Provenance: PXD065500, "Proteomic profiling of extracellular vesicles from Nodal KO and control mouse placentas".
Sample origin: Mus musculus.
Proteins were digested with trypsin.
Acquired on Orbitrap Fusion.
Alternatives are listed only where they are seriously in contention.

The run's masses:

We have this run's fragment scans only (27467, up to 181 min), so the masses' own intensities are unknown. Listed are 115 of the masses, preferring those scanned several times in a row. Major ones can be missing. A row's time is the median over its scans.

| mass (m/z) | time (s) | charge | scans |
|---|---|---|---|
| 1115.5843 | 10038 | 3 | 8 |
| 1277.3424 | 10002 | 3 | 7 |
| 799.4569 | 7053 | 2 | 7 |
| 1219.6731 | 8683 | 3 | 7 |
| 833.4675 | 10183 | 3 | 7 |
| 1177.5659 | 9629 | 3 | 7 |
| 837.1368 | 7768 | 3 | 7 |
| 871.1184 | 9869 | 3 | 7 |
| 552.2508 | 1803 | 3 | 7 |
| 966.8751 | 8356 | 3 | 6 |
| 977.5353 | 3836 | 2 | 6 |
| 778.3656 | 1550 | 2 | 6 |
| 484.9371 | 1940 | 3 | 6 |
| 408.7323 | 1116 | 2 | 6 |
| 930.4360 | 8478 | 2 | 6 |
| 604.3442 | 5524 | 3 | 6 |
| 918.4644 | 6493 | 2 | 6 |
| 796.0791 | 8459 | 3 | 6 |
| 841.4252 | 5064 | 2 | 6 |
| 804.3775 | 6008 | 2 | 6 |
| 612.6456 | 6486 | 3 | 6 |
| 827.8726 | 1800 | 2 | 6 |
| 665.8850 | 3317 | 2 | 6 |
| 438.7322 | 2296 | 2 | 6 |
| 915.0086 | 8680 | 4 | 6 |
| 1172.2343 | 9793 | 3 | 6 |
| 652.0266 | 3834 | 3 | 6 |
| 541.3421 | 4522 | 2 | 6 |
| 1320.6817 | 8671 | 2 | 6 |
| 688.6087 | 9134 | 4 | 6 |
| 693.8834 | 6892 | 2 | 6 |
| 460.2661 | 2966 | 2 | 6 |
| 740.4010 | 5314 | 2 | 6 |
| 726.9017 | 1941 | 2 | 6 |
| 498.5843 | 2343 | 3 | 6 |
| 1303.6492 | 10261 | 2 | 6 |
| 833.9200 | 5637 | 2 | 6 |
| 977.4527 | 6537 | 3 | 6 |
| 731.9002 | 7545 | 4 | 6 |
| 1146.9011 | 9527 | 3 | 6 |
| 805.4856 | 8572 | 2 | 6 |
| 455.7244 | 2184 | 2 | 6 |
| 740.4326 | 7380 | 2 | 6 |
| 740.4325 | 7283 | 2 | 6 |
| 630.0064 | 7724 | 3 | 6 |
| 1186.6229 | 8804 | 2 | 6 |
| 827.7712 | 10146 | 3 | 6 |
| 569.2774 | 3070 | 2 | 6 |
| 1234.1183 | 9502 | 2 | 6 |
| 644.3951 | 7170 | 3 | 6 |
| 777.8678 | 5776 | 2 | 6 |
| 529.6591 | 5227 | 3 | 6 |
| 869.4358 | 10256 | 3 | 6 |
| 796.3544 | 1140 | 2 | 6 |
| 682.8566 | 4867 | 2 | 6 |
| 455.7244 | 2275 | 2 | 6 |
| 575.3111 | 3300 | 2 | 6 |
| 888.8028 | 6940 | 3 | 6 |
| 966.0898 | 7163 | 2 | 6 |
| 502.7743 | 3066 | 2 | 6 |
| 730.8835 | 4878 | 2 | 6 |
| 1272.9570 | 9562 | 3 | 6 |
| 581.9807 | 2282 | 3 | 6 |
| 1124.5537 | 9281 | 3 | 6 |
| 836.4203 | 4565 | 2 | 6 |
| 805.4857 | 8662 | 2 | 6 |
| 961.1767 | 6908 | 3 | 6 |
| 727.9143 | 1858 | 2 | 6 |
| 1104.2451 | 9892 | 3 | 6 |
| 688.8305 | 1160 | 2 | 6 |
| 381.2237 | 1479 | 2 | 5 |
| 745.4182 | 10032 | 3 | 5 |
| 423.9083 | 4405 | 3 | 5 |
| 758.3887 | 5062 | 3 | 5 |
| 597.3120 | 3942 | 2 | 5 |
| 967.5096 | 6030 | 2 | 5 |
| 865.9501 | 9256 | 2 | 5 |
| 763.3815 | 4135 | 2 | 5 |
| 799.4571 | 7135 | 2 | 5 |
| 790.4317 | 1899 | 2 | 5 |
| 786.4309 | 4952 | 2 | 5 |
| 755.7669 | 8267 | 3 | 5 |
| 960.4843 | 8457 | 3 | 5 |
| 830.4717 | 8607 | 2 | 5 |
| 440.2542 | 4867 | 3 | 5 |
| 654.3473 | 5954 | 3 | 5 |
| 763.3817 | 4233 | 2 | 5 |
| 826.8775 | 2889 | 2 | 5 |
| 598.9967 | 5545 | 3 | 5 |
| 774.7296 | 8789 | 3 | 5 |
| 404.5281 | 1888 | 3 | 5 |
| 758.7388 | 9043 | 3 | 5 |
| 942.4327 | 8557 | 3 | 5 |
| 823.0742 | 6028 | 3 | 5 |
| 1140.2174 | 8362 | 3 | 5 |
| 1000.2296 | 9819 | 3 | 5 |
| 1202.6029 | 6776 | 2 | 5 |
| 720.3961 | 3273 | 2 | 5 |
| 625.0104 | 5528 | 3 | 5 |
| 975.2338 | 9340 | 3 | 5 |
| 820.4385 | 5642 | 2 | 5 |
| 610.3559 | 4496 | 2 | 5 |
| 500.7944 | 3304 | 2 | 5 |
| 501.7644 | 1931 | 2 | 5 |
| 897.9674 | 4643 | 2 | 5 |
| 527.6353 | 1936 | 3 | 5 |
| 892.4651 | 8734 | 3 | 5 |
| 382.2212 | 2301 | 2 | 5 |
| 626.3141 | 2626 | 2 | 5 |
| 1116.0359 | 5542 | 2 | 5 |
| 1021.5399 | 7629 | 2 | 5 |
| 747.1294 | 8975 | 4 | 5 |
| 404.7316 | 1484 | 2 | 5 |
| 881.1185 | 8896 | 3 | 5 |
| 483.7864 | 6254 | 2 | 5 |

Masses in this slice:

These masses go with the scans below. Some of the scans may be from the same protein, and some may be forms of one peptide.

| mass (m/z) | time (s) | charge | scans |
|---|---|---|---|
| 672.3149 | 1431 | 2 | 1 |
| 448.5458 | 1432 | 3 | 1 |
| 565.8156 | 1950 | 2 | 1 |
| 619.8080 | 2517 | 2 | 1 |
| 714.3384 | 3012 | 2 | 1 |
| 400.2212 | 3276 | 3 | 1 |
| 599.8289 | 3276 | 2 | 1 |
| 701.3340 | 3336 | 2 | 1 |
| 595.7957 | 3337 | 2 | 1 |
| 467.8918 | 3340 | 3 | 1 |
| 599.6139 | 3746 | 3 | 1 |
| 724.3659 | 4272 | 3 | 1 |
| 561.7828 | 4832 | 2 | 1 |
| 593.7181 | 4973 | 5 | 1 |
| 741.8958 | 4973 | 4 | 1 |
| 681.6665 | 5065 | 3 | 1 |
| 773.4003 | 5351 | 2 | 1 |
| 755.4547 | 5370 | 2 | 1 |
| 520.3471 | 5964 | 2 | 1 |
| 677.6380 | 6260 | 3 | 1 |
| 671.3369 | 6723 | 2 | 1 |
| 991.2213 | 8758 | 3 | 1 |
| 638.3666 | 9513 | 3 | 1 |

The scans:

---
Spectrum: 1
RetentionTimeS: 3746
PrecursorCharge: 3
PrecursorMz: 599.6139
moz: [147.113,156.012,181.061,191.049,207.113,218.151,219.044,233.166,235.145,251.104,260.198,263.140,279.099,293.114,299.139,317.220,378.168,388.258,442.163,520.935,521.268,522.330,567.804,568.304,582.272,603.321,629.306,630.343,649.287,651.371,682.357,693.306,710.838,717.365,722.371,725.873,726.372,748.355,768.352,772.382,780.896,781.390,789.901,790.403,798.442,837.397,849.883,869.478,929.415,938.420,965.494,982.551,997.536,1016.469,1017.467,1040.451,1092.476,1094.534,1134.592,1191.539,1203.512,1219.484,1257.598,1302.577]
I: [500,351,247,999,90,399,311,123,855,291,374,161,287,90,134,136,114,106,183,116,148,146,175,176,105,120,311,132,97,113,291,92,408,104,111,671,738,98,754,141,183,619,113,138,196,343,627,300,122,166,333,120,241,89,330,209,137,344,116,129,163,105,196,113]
Proposed peptides: {"GC[+58.0055]QSGTAHQAFEYVLK": "90%"}
Identified fragments:
  191.049 a2
  726.372 y13++ isotope
  725.873 y13++
  147.113 y1
  260.198 y2
  219.044 b2
  869.478 y7
  682.357 y12++
  997.536 y8
  798.442 y6
  780.896 y14-H2O++
  568.304 y9++ isotope
  567.804 y9++
  522.330 y4
  790.403 y14++ isotope
  603.321 y10++
  1134.592 y9
  651.371 y5
  789.901 y14++
  717.365 y13-NH3++

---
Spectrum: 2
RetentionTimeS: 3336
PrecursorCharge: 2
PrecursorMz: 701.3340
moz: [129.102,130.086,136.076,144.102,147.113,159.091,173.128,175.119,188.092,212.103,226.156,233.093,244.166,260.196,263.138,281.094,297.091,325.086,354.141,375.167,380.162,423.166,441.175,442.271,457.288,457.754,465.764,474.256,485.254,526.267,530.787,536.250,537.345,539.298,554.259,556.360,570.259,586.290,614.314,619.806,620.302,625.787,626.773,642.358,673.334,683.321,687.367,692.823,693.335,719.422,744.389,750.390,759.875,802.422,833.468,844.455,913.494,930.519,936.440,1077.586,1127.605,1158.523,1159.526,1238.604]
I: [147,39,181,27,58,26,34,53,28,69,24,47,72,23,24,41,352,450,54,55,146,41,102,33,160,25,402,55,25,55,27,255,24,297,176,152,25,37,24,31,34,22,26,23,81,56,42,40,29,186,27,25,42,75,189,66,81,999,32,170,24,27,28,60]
Proposed peptides: {"YC[+58.0055]FPNYVGRPK": "90%"}
Identified fragments:
  930.519 y8
  325.086 b2
  465.764 y8++
  297.091 a2
  539.298 y9++
  833.468 y7
  719.422 y6
  136.076 imm Y
  1077.586 y9
  457.288 y4
  556.360 y5
  129.102 y1-H2O
  913.494 y8-NH3
  244.166 y2
  212.103 internal-PN
  1238.604 y10
  147.113 y1
  375.167 internal-PNY
  687.367 internal-PNYVGR
  692.823 p-NH3++
  130.086 y1-NH3
  620.302 y10++ isotope
  619.806 y10++
  693.335 p-NH3++ isotope
  530.787 y9-NH3++
  263.138 internal-YV
  226.156 y2-H2O

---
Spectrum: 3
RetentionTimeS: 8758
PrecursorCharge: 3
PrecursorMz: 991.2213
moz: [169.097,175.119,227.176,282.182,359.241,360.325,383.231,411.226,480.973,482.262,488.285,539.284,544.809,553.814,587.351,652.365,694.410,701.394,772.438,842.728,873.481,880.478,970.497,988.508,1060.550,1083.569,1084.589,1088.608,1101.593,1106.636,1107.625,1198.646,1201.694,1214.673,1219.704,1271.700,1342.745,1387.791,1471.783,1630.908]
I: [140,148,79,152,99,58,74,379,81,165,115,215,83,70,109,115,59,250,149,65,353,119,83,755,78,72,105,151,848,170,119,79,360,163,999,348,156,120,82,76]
Proposed peptides: {"LLLLDLSHNSIPALEAGILDTANVEALR": "99%"}
Identified fragments:
  1219.704 b11
  1101.593 y10
  988.508 y9
  411.226 internal-PALE
  1201.694 b11-H2O
  873.481 y8
  1271.700 y12
  701.394 y6
  539.284 internal-PALEAG
  1106.636 b10
  482.262 internal-PALEA
  1214.673 y11
  1342.745 y13
  282.182 internal-IPA
  1088.608 b10-H2O
  772.438 y7
  175.119 y1
  169.097 internal-PA
  1387.791 b13
  1107.625 b10 isotope
  488.285 y4
  587.351 y5
  359.241 y3
  544.809 b10-H2O++
  970.497 y9-H2O
  1471.783 y14
  227.176 b2
  1083.569 y10-H2O
  553.814 b10++
  694.410 b13++

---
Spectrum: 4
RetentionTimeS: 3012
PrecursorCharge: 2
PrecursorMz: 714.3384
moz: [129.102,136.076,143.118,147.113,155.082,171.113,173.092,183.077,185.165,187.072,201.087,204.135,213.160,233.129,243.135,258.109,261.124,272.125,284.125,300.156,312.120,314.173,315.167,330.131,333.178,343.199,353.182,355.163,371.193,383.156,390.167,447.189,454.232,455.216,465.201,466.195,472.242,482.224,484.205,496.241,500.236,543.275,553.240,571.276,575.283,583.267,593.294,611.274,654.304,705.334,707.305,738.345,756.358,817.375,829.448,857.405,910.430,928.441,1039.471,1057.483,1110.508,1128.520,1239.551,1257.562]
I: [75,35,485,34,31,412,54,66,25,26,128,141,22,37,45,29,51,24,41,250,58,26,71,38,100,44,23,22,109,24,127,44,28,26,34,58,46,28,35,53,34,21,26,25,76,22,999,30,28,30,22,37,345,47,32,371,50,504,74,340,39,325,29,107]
Proposed peptides: {"GLEAEATYPYEGK": "99%"}
Identified fragments:
  593.294 y5
  928.441 y8
  143.118 a2
  171.113 b2
  857.405 y7
  756.358 y6
  1057.483 y9
  1128.520 y10
  300.156 b3
  204.135 y2
  201.087 internal-EA
  390.167 internal-PYE
  371.193 b4
  1257.562 y11
  333.178 y3
  575.283 y5-H2O
  129.102 y1-H2O
  1039.471 y9-H2O
  315.167 y3-H2O
  183.077 internal-EA-H2O
  312.120 internal-EAE-H2O
  173.092 internal-AT
  496.241 y4
  261.124 internal-YP
  910.430 y8-H2O
  817.375 b8-H2O
  472.242 a5
  243.135 internal-LE
  343.199 a4
  447.189 internal-PYEG
  1110.508 y10-H2O
  330.131 internal-EAE
  738.345 y6-H2O
  233.129 internal-YP-CO
  136.076 imm Y
  500.236 b5
  465.201 internal-EATY
  147.113 y1
  155.082 internal-AT-H2O
  705.334 p-H2O++
  1239.551 y11-H2O
  482.224 b5-H2O
  654.304 b7-H2O
  314.173 internal-LEA
  187.072 internal-EG
  571.276 b6
  272.125 internal-AEA
  353.182 b4-H2O
  543.275 a6

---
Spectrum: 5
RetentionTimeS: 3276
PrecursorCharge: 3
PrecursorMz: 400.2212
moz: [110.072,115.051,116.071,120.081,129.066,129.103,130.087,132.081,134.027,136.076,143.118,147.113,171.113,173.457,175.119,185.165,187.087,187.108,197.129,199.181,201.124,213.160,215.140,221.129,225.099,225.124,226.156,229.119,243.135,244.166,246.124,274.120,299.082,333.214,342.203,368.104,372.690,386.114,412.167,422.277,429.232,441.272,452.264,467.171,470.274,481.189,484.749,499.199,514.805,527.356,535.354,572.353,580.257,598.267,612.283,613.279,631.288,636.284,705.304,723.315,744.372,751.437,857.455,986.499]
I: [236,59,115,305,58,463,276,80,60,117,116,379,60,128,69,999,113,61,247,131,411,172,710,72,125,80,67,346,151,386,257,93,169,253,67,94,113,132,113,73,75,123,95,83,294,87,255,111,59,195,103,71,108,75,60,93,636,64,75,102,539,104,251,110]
Proposed peptides: {"LVELLC[+58.0055]HSVK": "90%"}
Identified fragments:
  185.165 a2
  215.140 internal-EL-CO
  631.288 y5
  744.372 y6
  129.103 y1-H2O
  201.124 internal-VE-CO
  147.113 y1
  229.119 internal-VE
  470.274 y4
  130.087 y1-NH3
  484.749 y8-H2O++
  333.214 y3
  857.455 y7
  110.072 imm H
  213.160 b2
  299.082 internal-C[+58.0055]H
  243.135 internal-EL
  386.114 internal-C[+58.0055]HS
  225.099 internal-HS
  372.690 y6++
  412.167 internal-LC[+58.0055]H
  499.199 internal-LC[+58.0055]HS
  986.499 y8
  452.264 y4-H2O
  368.104 internal-C[+58.0055]HS-H2O
  613.279 y5-H2O
  225.124 internal-EL-H2O
  429.232 y7++
  342.203 b3
  187.108 internal-SV

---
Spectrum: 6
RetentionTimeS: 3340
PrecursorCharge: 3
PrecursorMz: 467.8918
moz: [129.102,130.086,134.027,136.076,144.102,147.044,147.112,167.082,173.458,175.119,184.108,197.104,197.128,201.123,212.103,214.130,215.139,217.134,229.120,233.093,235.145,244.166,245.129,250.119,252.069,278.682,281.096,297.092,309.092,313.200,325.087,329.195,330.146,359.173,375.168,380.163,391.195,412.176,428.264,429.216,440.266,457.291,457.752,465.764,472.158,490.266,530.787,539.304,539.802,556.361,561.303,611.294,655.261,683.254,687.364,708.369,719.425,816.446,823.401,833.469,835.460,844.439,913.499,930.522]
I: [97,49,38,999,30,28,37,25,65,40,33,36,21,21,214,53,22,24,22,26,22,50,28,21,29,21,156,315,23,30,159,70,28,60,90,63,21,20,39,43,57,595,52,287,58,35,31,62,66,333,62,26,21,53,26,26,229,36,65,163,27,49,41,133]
Same neutral mass as scan 2, in a different charge state and at about the same time. Recurring here: scan 2's y2, y4, y5, y6, y7, y8, y8++ and y9++.
Proposed peptides: {"YC[+58.0055]FPNYVGRPK": "90%"}
Identified fragments:
  136.076 imm Y
  457.291 y4
  556.361 y5
  297.092 a2
  465.764 y8++
  719.425 y6
  212.103 internal-PN
  833.469 y7
  325.087 b2
  281.096 internal-C[+58.0055]F-CO
  930.522 y8
  129.102 y1-H2O
  375.168 internal-PNY
  539.802 y9++ isotope
  539.304 y9++
  359.173 internal-FPN
  472.158 b3
  440.266 y4-NH3
  214.130 internal-GR
  683.254 b5
  244.166 y2
  130.086 y1-NH3
  913.499 y8-NH3
  147.112 y1
  816.446 y7-NH3
  184.108 internal-PN-CO
  530.787 y9-NH3++
  313.200 internal-VGR
  245.129 internal-FP
  687.364 internal-PNYVGR
  611.294 y10-NH3++
  217.134 internal-FP-CO
  309.092 internal-C[+58.0055]F
  655.261 a5
  278.682 y5++

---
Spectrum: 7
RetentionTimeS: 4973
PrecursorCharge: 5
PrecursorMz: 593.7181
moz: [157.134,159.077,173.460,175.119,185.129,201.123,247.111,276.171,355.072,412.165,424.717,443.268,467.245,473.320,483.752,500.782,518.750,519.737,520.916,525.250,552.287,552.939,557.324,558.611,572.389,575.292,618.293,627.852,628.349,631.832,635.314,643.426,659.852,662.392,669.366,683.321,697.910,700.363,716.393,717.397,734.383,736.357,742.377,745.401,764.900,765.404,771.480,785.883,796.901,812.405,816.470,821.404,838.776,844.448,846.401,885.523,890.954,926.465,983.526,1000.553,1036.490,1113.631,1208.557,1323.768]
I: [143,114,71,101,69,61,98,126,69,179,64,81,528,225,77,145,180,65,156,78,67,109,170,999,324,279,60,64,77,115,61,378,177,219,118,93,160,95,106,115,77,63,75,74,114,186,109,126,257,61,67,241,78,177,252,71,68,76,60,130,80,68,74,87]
Proposed peptides: {"ASFKPAEDLC[+58.0055]TLHVAPILDNQAVAVKR": "90%"}
Identified fragments:
  643.426 y6
  572.389 y5
  846.401 b8
  821.404 b15++
  473.320 y4
  662.392 y12++
  844.448 y23+++
  557.324 y10++
  697.910 y13++
  500.782 y9++
  1000.553 y9
  785.883 b14++
  669.366 y18+++
  159.077 b2
  771.480 y7
  175.119 y1
  1323.768 y12
  443.268 y8++
  926.465 b17++
  745.401 y20+++
  885.523 y8
  1113.631 y10
  736.357 b13++
  812.405 b15-H2O++
  983.526 y9-NH3

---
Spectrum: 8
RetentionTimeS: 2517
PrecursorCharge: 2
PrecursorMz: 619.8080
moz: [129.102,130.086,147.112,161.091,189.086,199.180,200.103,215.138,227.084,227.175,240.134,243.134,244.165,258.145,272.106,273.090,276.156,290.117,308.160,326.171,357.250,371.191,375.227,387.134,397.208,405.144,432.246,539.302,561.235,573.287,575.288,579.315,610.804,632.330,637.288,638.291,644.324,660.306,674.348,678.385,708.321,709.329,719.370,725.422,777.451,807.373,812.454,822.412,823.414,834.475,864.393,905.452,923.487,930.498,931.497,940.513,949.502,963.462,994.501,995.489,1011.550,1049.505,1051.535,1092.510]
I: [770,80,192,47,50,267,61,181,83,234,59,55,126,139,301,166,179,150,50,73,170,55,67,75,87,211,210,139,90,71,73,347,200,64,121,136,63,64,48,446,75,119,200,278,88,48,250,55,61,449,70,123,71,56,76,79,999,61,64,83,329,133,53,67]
Proposed peptides: {"C[+58.0055]KDGVVFGVEK": "90%"}
Identified fragments:
  949.502 y9
  129.102 y1-H2O
  834.475 y8
  678.385 y6
  579.315 y5
  272.106 b2-H2O
  405.144 b3
  432.246 y4
  610.804 p-H2O++
  147.112 y1
  276.156 y2
  273.090 b2-NH3
  290.117 b2
  258.145 y2-H2O
  539.302 y10++
  561.235 b5
  777.451 y7
  130.086 y1-NH3
  931.497 y9-H2O
  387.134 b3-H2O
  864.393 b8
  375.227 y3
  1092.510 b10
  660.306 b6
  963.462 b9
  371.191 internal-DGVV
  807.373 b7

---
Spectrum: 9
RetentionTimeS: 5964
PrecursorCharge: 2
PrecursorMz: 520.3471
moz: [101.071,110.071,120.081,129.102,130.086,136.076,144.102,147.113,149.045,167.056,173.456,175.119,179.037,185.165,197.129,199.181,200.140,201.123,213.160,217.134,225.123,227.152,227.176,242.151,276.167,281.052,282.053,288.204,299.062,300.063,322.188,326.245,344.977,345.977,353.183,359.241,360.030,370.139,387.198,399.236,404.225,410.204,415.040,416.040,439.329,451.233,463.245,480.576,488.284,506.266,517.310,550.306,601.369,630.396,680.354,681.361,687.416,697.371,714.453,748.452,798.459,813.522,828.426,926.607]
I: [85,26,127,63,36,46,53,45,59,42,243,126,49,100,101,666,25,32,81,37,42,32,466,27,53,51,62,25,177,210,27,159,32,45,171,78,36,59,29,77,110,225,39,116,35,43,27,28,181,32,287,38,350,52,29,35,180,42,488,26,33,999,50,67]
Proposed peptides: {"IIVLIEALR": "99%"}
Identified fragments:
  813.522 y7
  199.181 a2
  714.453 y6
  227.176 b2
  601.369 y5
  488.284 y4
  326.245 b3
  175.119 y1
  185.165 internal-IV-CO
  213.160 internal-IV
  359.241 y3
  926.607 y8
  439.329 b4
  288.204 y2

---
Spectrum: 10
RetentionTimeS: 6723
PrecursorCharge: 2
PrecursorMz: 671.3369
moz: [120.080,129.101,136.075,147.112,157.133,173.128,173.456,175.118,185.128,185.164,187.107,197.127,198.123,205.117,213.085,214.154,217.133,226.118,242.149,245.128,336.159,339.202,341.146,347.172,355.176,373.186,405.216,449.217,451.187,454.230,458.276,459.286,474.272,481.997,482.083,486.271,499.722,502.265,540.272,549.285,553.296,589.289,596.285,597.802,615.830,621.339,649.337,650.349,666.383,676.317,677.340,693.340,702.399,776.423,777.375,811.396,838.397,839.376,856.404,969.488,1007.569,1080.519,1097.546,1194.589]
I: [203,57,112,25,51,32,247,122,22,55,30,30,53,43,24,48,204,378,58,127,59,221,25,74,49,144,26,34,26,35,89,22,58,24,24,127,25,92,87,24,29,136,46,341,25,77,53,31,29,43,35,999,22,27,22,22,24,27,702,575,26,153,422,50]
Proposed peptides: {"FPQLYPFLC[+58.0055]R": "90%"}
Identified fragments:
  693.340 y5
  856.404 y6
  969.488 y7
  1097.546 y8
  226.118 internal-PQ
  597.802 y9++
  339.202 internal-PQL
  217.133 a2
  120.080 imm F
  1080.519 y8-NH3
  373.186 b3
  589.289 y9-NH3++
  245.128 b2
  486.271 b4
  175.118 y1
  136.075 imm Y
  502.265 internal-PQLY
  458.276 a4
  621.339 a5
  347.172 y5++
  242.149 internal-QL
  649.337 b5
  198.123 internal-PQ-CO
  1194.589 y9
  355.176 b3-H2O
  214.154 internal-QL-CO
  596.285 y4
  676.317 y5-NH3
  449.217 y3
  650.349 b5 isotope
  839.376 y6-NH3
  405.216 internal-QLY
  459.286 a4 isotope

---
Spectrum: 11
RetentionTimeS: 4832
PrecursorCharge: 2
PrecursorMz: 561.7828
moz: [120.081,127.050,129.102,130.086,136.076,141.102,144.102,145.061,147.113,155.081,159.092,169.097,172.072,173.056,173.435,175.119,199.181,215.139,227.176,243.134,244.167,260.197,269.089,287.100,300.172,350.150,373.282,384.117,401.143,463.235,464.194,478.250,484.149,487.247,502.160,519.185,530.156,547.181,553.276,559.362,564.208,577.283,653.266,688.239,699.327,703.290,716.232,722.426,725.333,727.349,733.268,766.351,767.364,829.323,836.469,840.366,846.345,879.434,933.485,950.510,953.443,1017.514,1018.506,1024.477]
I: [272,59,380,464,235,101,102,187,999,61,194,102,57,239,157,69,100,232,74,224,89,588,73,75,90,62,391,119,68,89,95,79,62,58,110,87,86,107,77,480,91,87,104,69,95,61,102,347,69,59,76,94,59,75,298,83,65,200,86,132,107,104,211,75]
Proposed peptides: {"DGNNYWLIK": "99%"}
Identified fragments:
  147.113 y1
  260.197 y2
  559.362 y4
  130.086 y1-NH3
  373.282 y3
  129.102 y1-H2O
  722.426 y5
  836.469 y6
  173.056 b2
  136.076 imm Y
  159.092 imm W
  145.061 a2
  950.510 y7
  384.117 b4-NH3
  547.181 b5-NH3
  199.181 internal-LI-CO
  464.194 internal-NYW
  564.208 b5
  300.172 internal-WL
  463.235 internal-YWL
  577.283 internal-NYWL
  933.485 y7-NH3
  553.276 p-NH3++
  733.268 b6-NH3
  287.100 b3
  227.176 internal-LI
  269.089 b3-H2O
  401.143 b4
  846.345 b7-NH3
  350.150 internal-YW
  172.072 internal-GN

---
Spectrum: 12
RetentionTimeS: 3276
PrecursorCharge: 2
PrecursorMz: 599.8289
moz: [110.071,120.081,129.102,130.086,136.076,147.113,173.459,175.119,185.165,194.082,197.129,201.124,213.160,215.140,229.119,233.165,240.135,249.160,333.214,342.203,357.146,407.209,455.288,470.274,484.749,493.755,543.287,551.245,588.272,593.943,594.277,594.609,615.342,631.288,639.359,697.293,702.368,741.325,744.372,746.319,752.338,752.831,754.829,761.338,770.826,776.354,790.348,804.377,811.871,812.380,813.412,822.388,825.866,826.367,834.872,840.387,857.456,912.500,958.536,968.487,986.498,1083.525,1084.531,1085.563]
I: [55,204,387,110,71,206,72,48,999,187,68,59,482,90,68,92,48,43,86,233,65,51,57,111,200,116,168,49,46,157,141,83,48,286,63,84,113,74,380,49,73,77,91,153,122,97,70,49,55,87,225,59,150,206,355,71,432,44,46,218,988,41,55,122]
Same neutral mass as scan 5, at another charge and at about the same time. Recurring here: that scan's b3, y1, y3, y4, y5, y6, y7 and y8.
Proposed peptides: {"LVELLC[+58.0055]HSVK": "90%"}
Identified fragments:
  185.165 a2
  986.498 y8
  213.160 b2
  857.456 y7
  129.102 y1-H2O
  744.372 y6
  631.288 y5
  342.203 b3
  968.487 y8-H2O
  147.113 y1
  484.749 y8-H2O++
  543.287 y9++
  1085.563 y9
  493.755 y8++
  470.274 y4
  130.086 y1-NH3
  333.214 y3
  229.119 internal-VE
  201.124 internal-VE-CO
  455.288 b4
  110.071 imm H

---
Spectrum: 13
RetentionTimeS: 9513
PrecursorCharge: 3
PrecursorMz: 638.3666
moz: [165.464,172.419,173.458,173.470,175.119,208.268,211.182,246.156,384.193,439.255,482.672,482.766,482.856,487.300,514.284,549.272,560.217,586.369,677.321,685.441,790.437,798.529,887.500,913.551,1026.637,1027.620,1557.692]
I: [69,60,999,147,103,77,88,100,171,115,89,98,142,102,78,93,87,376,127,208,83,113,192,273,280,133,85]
Proposed peptides: {"NSLAYQPLLDLVVQLAR": "99%"}
Identified fragments:
  586.369 y5
  1026.637 y9
  913.551 y8
  685.441 y6
  677.321 b6
  439.255 internal-PLLD
  798.529 y7
  175.119 y1
  487.300 y4
  246.156 y2
  549.272 b5

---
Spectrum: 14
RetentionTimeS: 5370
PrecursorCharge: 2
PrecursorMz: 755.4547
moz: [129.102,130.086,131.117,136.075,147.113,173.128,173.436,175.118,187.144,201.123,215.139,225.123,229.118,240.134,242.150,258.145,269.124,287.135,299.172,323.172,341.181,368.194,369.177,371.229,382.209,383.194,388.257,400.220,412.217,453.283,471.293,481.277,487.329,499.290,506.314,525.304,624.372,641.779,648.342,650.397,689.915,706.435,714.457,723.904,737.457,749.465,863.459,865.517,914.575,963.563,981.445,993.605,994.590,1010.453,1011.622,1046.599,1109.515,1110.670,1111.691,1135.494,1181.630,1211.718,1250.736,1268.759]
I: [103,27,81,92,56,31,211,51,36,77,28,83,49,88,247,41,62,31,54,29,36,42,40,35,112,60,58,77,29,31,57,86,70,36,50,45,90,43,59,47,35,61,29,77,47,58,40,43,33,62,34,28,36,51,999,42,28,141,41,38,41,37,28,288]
Proposed peptides: {"LQGTVPSLNLVLQK": "99%"}
Identified fragments:
  1011.622 y9
  1268.759 y12
  242.150 b2
  1110.670 y10
  382.209 b4-H2O
  129.102 y1-H2O
  624.372 internal-PSLNLV
  481.277 b5-H2O
  225.123 b2-NH3
  201.123 internal-TV
  400.220 b4
  487.329 y4
  269.124 internal-QGT-H2O
  383.194 b4-NH3
  388.257 y3
  471.293 a5
  147.113 y1
  299.172 b3
  506.314 y9++
  525.304 internal-PSLNL
  1111.691 y10 isotope
  258.145 y2-NH3
  1211.718 y11
  994.590 y9-NH3
  499.290 b5
  689.915 y13-H2O++
  371.229 y3-NH3
  914.575 y8
  173.128 internal-TV-CO
  287.135 internal-QGT
  412.217 internal-PSLN
  714.457 y6
  993.605 y9-H2O
  1250.736 y12-H2O
  130.086 y1-NH3

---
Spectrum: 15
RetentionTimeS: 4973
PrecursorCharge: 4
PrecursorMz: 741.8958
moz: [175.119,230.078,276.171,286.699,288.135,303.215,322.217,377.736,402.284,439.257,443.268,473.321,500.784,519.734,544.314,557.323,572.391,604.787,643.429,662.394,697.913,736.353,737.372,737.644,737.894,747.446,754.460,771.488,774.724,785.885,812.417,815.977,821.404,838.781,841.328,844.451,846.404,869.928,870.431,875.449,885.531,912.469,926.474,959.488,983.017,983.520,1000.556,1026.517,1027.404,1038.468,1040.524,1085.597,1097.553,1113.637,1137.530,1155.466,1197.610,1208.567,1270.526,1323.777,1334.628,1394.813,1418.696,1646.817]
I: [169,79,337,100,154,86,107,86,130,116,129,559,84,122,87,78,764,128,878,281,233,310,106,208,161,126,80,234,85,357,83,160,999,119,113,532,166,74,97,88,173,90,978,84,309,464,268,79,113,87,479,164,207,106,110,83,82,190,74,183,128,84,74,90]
The same neutral mass as scan 7, at another charge and at about the same time. Recurring here: that scan's y9, y9++, y10, y10++, y12, y12++, y13++ and y23+++.
Proposed peptides: {"ASFKPAEDLC[+58.0055]TLHVAPILDNQAVAVKR": "90%"}
Identified fragments:
  821.404 b15++
  926.474 b17++
  643.429 y6
  572.391 y5
  473.321 y4
  844.451 y23+++
  1040.524 b19++
  983.520 b18++ isotope
  785.885 b14++
  276.171 internal-FK
  736.353 b13++
  983.017 b18++
  662.394 y12++
  1000.556 y9
  771.488 y7
  697.913 y13++
  737.644 p-NH3++++
  1097.553 b20++
  1323.777 y12
  885.531 y8
  175.119 y1
  846.404 b8
  737.894 p-NH3++++ isotope
  815.977 y15++
  288.135 b3-H2O
  402.284 y3
  443.268 y8++
  1334.628 b12
  747.446 y14++
  439.257 internal-PILD
  322.217 y6++
  1113.637 y10
  286.699 y5++
  870.431 b16++ isotope
  544.314 y15+++
  303.215 y2
  377.736 y7-NH3++
  774.724 b21+++
  500.784 y9++
  1394.813 y13
  959.488 b9
  754.460 y7-NH3
  230.078 internal-DN
  557.323 y10++
  869.928 b16++

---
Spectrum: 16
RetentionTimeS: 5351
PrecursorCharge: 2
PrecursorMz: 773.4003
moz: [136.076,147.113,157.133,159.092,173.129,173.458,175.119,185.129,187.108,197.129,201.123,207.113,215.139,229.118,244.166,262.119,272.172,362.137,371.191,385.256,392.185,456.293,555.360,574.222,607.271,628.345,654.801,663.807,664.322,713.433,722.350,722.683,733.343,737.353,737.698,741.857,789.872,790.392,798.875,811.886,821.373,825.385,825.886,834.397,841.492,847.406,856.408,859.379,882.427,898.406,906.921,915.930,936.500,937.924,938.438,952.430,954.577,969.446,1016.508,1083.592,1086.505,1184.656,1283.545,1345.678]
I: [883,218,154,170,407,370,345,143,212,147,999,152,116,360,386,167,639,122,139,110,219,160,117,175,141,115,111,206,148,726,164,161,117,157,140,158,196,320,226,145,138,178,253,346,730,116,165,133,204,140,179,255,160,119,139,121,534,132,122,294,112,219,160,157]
Proposed peptides: {"SLC[+58.0055]TELQGTVAIPR": "90%"}
Identified fragments:
  201.123 b2
  841.492 y8
  713.433 y7
  272.172 y2
  954.577 y9
  173.129 a2
  175.119 y1
  1184.656 y11
  574.222 b5-H2O
  456.293 y4
  1345.678 y12
  371.191 internal-ELQ
  362.137 b3
  555.360 y5
  385.256 y3

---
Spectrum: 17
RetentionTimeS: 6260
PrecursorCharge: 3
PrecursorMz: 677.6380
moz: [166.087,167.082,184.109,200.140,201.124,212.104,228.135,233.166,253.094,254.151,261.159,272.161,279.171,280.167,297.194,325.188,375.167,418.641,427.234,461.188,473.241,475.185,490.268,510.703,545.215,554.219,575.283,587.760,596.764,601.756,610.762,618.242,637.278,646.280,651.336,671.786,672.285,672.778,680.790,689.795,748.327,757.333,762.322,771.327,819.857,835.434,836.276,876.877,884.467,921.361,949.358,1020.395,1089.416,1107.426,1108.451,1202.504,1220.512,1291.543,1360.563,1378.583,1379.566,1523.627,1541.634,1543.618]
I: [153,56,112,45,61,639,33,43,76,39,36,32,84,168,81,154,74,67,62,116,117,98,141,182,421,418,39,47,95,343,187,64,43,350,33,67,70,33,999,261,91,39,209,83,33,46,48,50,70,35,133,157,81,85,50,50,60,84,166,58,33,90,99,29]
Proposed peptides: {"DHNNHC[+58.0055]GIASLASYPNIF": "90%"}
Identified fragments:
  680.790 b13-H2O++
  212.104 internal-PN
  545.215 b10-H2O++
  554.219 b10++
  646.280 b12++
  601.756 b11-H2O++
  689.795 b13++
  762.322 b14-H2O++
  610.762 b11++
  510.703 b9++
  1360.563 b13-H2O
  1020.395 b9
  325.188 internal-PNI
  166.087 y1
  490.268 y4
  949.358 b8
  473.241 y4-NH3
  184.109 internal-PN-CO
  475.185 b8++
  1523.627 b14-H2O
  1107.426 b10
  1291.543 b12
  279.171 y2
  771.327 b14++
  1089.416 b10-H2O
  253.094 b2
  375.167 internal-YPN
  418.641 b7++
  618.242 b5
  201.124 internal-SL
  1220.512 b11
  1378.583 b13
  876.877 b16++
  1202.504 b11-H2O
  836.276 b7
  200.140 internal-NI-CO
  637.278 b12-H2O++
  254.151 internal-IAS-H2O
  261.159 y2-H2O
  921.361 a8
  819.857 b15++
  1379.566 b13 isotope
  228.135 internal-NI
  272.161 internal-IAS

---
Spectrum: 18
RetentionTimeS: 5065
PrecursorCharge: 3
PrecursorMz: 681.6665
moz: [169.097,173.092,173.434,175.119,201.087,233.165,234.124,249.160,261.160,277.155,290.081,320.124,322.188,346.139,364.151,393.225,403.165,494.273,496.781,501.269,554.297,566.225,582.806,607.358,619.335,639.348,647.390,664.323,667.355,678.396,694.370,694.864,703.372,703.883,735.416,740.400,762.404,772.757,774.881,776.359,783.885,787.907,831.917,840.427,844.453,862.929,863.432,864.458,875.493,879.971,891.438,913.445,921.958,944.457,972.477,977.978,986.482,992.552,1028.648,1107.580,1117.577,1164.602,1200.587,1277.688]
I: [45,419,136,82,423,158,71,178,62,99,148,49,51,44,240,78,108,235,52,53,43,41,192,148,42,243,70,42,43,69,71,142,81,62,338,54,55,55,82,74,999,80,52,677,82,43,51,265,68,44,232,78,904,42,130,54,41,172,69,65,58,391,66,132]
Proposed peptides: {"AEYLC[+58.0055]QIGDKEGALTAFR": "90%"}
Identified fragments:
  783.885 y14++
  921.958 y16++
  840.427 y15++
  201.087 b2
  173.092 a2
  1164.602 y11
  735.416 y7
  864.458 y8
  639.348 y12++
  364.151 b3
  494.273 y4
  582.806 y11++
  249.160 internal-YL-CO
  992.552 y9
  290.081 internal-C[+58.0055]Q
  607.358 y5
  694.864 y13-NH3++
  1277.688 y12
  403.165 internal-LC[+58.0055]Q
  277.155 internal-YL
  175.119 y1
  774.881 y14-H2O++
  703.372 y13++
  393.225 y3
  913.445 y16-NH3++
  694.370 y13-H2O++
  678.396 y6
  1107.580 y10
  703.883 y13++ isotope
  496.781 y9++
  831.917 y15-NH3++
  322.188 y2
  346.139 b3-H2O
  554.297 y10++
  566.225 internal-YLC[+58.0055]Q
  986.482 y17++

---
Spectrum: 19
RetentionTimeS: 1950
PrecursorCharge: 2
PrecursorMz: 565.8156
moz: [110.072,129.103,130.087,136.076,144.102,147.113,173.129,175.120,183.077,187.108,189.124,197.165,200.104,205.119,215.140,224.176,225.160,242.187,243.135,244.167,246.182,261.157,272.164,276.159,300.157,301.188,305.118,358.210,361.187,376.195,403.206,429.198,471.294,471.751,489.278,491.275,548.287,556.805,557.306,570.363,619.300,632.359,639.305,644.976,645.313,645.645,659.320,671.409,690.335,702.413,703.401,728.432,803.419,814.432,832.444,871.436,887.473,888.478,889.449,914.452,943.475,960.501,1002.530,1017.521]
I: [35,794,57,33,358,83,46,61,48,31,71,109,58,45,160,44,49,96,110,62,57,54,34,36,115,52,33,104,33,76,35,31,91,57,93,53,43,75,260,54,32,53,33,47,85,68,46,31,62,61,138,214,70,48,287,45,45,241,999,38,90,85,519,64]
Proposed peptides: {"KLC[+58.0055]GTVLGGPK": "90%"}
Identified fragments:
  889.449 y9
  129.103 y1-H2O
  1002.530 y10
  557.306 p-NH3++
  728.432 y8
  358.210 y4
  242.187 b2
  471.294 y5
  147.113 y1
  244.167 y2
  130.087 y1-NH3
  570.363 y6
  301.188 y3
  225.160 b2-NH3
  887.473 b9
  871.436 y9-H2O
  224.176 b2-H2O
  403.206 b3
  671.409 y7
Likely also present: IEGEGSVLQAK (2+), giving b2 243.135, b3 300.157, b4 429.198, y7 702.413, y9 888.478, y10 1017.521

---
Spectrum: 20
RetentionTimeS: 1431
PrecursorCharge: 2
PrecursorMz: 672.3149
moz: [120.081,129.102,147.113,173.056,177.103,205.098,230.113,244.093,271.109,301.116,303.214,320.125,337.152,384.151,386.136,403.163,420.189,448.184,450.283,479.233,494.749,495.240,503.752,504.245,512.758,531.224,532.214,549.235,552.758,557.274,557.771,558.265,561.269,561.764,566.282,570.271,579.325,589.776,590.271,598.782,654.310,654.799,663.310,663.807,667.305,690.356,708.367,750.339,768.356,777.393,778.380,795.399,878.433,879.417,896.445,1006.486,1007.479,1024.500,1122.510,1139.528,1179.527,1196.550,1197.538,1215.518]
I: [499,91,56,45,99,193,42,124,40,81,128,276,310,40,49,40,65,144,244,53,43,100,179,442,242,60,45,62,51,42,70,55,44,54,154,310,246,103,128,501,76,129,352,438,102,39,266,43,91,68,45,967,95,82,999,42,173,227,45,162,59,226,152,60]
Proposed peptides: {"FGDQTSEEFRK": "99%"}
Identified fragments:
  896.445 y7
  795.399 y6
  598.782 y10++
  120.081 imm F
  504.245 y8-NH3++
  663.807 p-NH3++
  663.310 p-H2O++
  570.271 y9++
  320.125 b3
  708.367 y5
  579.325 y4
  450.283 y3
  512.758 y8++
  1024.500 y8
  1196.550 y10
  205.098 b2
  503.752 y8-H2O++
  1007.479 y8-NH3
  1139.528 y9
  1197.538 y10 isotope
  448.184 b4
  303.214 y2
  590.271 y10-H2O++ isotope
  244.093 internal-DQ
  589.776 y10-H2O++
  177.103 a2
  878.433 y7-H2O
  129.102 y1-H2O
  879.417 y7-NH3
  301.116 internal-GDQ
  777.393 y6-H2O
  420.189 a4
  549.235 b5
  531.224 b5-H2O
  147.113 y1
  561.764 y9-NH3++
  173.056 internal-GD
  1122.510 y9-NH3
  778.380 y6-NH3
  561.269 y9-H2O++
  230.113 internal-QT
  690.356 y5-H2O

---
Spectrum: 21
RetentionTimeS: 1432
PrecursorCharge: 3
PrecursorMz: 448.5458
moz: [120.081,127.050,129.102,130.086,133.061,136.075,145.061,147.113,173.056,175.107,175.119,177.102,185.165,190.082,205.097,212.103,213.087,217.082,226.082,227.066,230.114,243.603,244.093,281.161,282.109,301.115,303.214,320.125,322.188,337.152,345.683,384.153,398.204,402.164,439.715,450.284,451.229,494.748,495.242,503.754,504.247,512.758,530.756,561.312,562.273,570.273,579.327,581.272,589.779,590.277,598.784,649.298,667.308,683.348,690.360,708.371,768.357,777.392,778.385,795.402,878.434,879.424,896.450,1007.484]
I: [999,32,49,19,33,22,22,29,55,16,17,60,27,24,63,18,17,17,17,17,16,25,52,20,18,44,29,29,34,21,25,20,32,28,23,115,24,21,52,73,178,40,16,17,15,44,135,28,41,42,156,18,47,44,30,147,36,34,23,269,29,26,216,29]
The same neutral mass as scan 20, at another charge and at about the same time. The peaks in common include that scan's y3, y4, y5, y6, y7, y8++, y9++ and y10++.
Proposed peptides: {"FGDQTSEEFRK": "99%"}
Identified fragments:
  120.081 imm F
  795.402 y6
  896.450 y7
  504.247 y8-NH3++
  598.784 y10++
  708.371 y5
  579.327 y4
  450.284 y3
  503.754 y8-H2O++
  205.097 b2
  177.102 a2
  173.056 internal-GD
  244.093 internal-DQ
  129.102 y1-H2O
  301.115 internal-GDQ
  570.273 y9++
  590.277 y10-H2O++ isotope
  589.779 y10-H2O++
  512.758 y8++
  777.392 y6-H2O
  398.204 y6++
  690.360 y5-H2O
  320.125 b3
  303.214 y2
  878.434 y7-H2O
  147.113 y1
  1007.484 y8-NH3
  402.164 internal-GDQT
  879.424 y7-NH3
  345.683 y5-H2O++
  778.385 y6-H2O isotope
  145.061 internal-GD-CO
  281.161 y4-H2O++
  130.086 y1-NH3
  212.103 internal-QT-H2O
  561.312 y4-H2O
  217.082 internal-SE
  230.114 internal-QT

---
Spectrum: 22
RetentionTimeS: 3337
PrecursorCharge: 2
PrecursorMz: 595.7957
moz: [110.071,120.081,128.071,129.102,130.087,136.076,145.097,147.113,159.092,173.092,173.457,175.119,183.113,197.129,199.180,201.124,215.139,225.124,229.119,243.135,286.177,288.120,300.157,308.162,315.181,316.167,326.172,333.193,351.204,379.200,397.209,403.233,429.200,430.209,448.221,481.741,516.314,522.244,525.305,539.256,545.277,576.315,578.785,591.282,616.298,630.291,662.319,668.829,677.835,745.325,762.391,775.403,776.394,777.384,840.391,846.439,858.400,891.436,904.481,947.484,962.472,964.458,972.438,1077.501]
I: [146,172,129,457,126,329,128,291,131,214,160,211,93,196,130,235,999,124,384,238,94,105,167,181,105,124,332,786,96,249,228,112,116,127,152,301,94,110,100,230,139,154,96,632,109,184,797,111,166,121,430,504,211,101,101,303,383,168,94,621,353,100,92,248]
Proposed peptides: {"LDAEWKDWK": "99%"}
Identified fragments:
  333.193 y2
  129.102 y1-H2O
  762.391 y5
  229.119 b2
  858.400 b7
  962.472 y7
  481.741 y7++
  147.113 y1
  1077.501 y8
  201.124 a2
  539.256 y8++
  891.436 y6
  300.157 b3
  576.315 y4
  448.221 y3
  159.092 imm W
  430.209 y3-H2O
  130.087 y1-NH3
  316.167 y2-NH3
  429.200 b4
  315.181 y2-H2O
  840.391 b7-H2O

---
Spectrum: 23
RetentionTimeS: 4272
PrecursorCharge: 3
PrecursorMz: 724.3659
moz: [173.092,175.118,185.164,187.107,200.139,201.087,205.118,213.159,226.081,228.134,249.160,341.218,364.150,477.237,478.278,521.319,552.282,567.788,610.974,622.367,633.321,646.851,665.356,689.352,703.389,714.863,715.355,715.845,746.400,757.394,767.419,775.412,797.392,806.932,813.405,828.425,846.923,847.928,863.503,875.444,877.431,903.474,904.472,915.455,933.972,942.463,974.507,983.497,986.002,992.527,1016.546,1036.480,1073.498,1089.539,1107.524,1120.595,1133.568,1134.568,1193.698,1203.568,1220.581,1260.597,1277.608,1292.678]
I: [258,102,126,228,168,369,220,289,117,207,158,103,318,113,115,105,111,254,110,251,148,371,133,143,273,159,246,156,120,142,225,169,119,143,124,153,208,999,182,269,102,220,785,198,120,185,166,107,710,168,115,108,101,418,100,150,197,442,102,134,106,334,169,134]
Against scan 18, the neutral mass is about 128.10 Da heavier. Shared peaks include scan 18's b2 and b3. Moved by the same mass, divided by the ion's charge: that scan's y3 to 521.319 (y4 here), y4 to 622.367 (y5 here), y7 to 863.503 (y8 here), y11 to 1292.678 (y12 here), y11++ to 646.851 (y12++ here).
Proposed peptides: {"AEYLC[+58.0055]QIGDKEGALTAFRK": "90%"}
Identified fragments:
  847.928 y15++
  904.472 y16++
  986.002 y17++
  646.851 y12++
  201.087 b2
  364.150 b3
  703.389 y13++
  173.092 a2
  622.367 y5
  767.419 y14++
  863.503 y8
  1292.678 y12
  477.237 b4
  521.319 y4

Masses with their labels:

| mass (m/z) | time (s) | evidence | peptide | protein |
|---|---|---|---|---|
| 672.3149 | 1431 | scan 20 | FGDQTSEEFRK | Ctsj |
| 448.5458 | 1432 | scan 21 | FGDQTSEEFRK | Ctsj |
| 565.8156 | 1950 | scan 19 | KLC[+58.0055]GTVLGGPK | Ctsb |
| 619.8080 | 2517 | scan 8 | C[+58.0055]KDGVVFGVEK | Psma3 |
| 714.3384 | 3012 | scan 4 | GLEAEATYPYEGK | Ctsj |
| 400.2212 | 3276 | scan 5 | LVELLC[+58.0055]HSVK | Podxl |
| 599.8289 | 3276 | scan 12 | LVELLC[+58.0055]HSVK | Podxl |
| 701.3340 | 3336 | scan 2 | YC[+58.0055]FPNYVGRPK | Actr1a (or a close relative) |
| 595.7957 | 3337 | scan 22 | LDAEWKDWK | Ctsj |
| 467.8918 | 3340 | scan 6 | YC[+58.0055]FPNYVGRPK | Actr1a (or a close relative) |
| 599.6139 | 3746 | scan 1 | GC[+58.0055]QSGTAHQAFEYVLK | Ctsj |
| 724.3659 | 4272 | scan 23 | AEYLC[+58.0055]QIGDKEGALTAFRK | Psmd6 |
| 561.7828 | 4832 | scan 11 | DGNNYWLIK | Ctsj |
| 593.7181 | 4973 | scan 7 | ASFKPAEDLC[+58.0055]TLHVAPILDNQAVAVKR | Podxl |
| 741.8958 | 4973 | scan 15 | ASFKPAEDLC[+58.0055]TLHVAPILDNQAVAVKR | Podxl |
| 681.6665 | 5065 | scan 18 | AEYLC[+58.0055]QIGDKEGALTAFR | Psmd6 |
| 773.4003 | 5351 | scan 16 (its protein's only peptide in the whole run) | SLC[+58.0055]TELQGTVAIPR | Mbl1 (rests on one peptide) |
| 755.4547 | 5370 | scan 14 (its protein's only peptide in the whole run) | LQGTVPSLNLVLQK | Ccl27 (rests on one peptide) |
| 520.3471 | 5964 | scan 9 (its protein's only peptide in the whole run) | IIVLIEALR | Prl6a1 (rests on one peptide) |
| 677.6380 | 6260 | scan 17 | DHNNHC[+58.0055]GIASLASYPNIF | Ctsj |
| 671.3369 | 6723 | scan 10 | FPQLYPFLC[+58.0055]R | St3gal6 |
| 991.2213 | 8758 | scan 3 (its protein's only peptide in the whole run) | LLLLDLSHNSIPALEAGILDTANVEALR | Vasn (rests on one peptide) |
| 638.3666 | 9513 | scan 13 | NSLAYQPLLDLVVQLAR | Utp20 |

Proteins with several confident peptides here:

- Scans 1, 4, 11, 17, 20, 21 and 22: 6 peptides of Cathepsin J (Ctsj, Q9R014). These scans cover residues 25-33, 80-90, 177-192, 195-207, 291-299 and 317-334 of its 334 residues.
- Scans 5, 7, 12 and 15: 2 peptides of Podocalyxin (Podxl, Q9R0M4). These scans cover residues 321-357 of its 503 residues.
- Scans 18 and 23: 2 peptides of 26S proteasome non-ATPase regulatory subunit 6 (Psmd6, Q99JI4). These scans cover residues 108-126 of its 389 residues.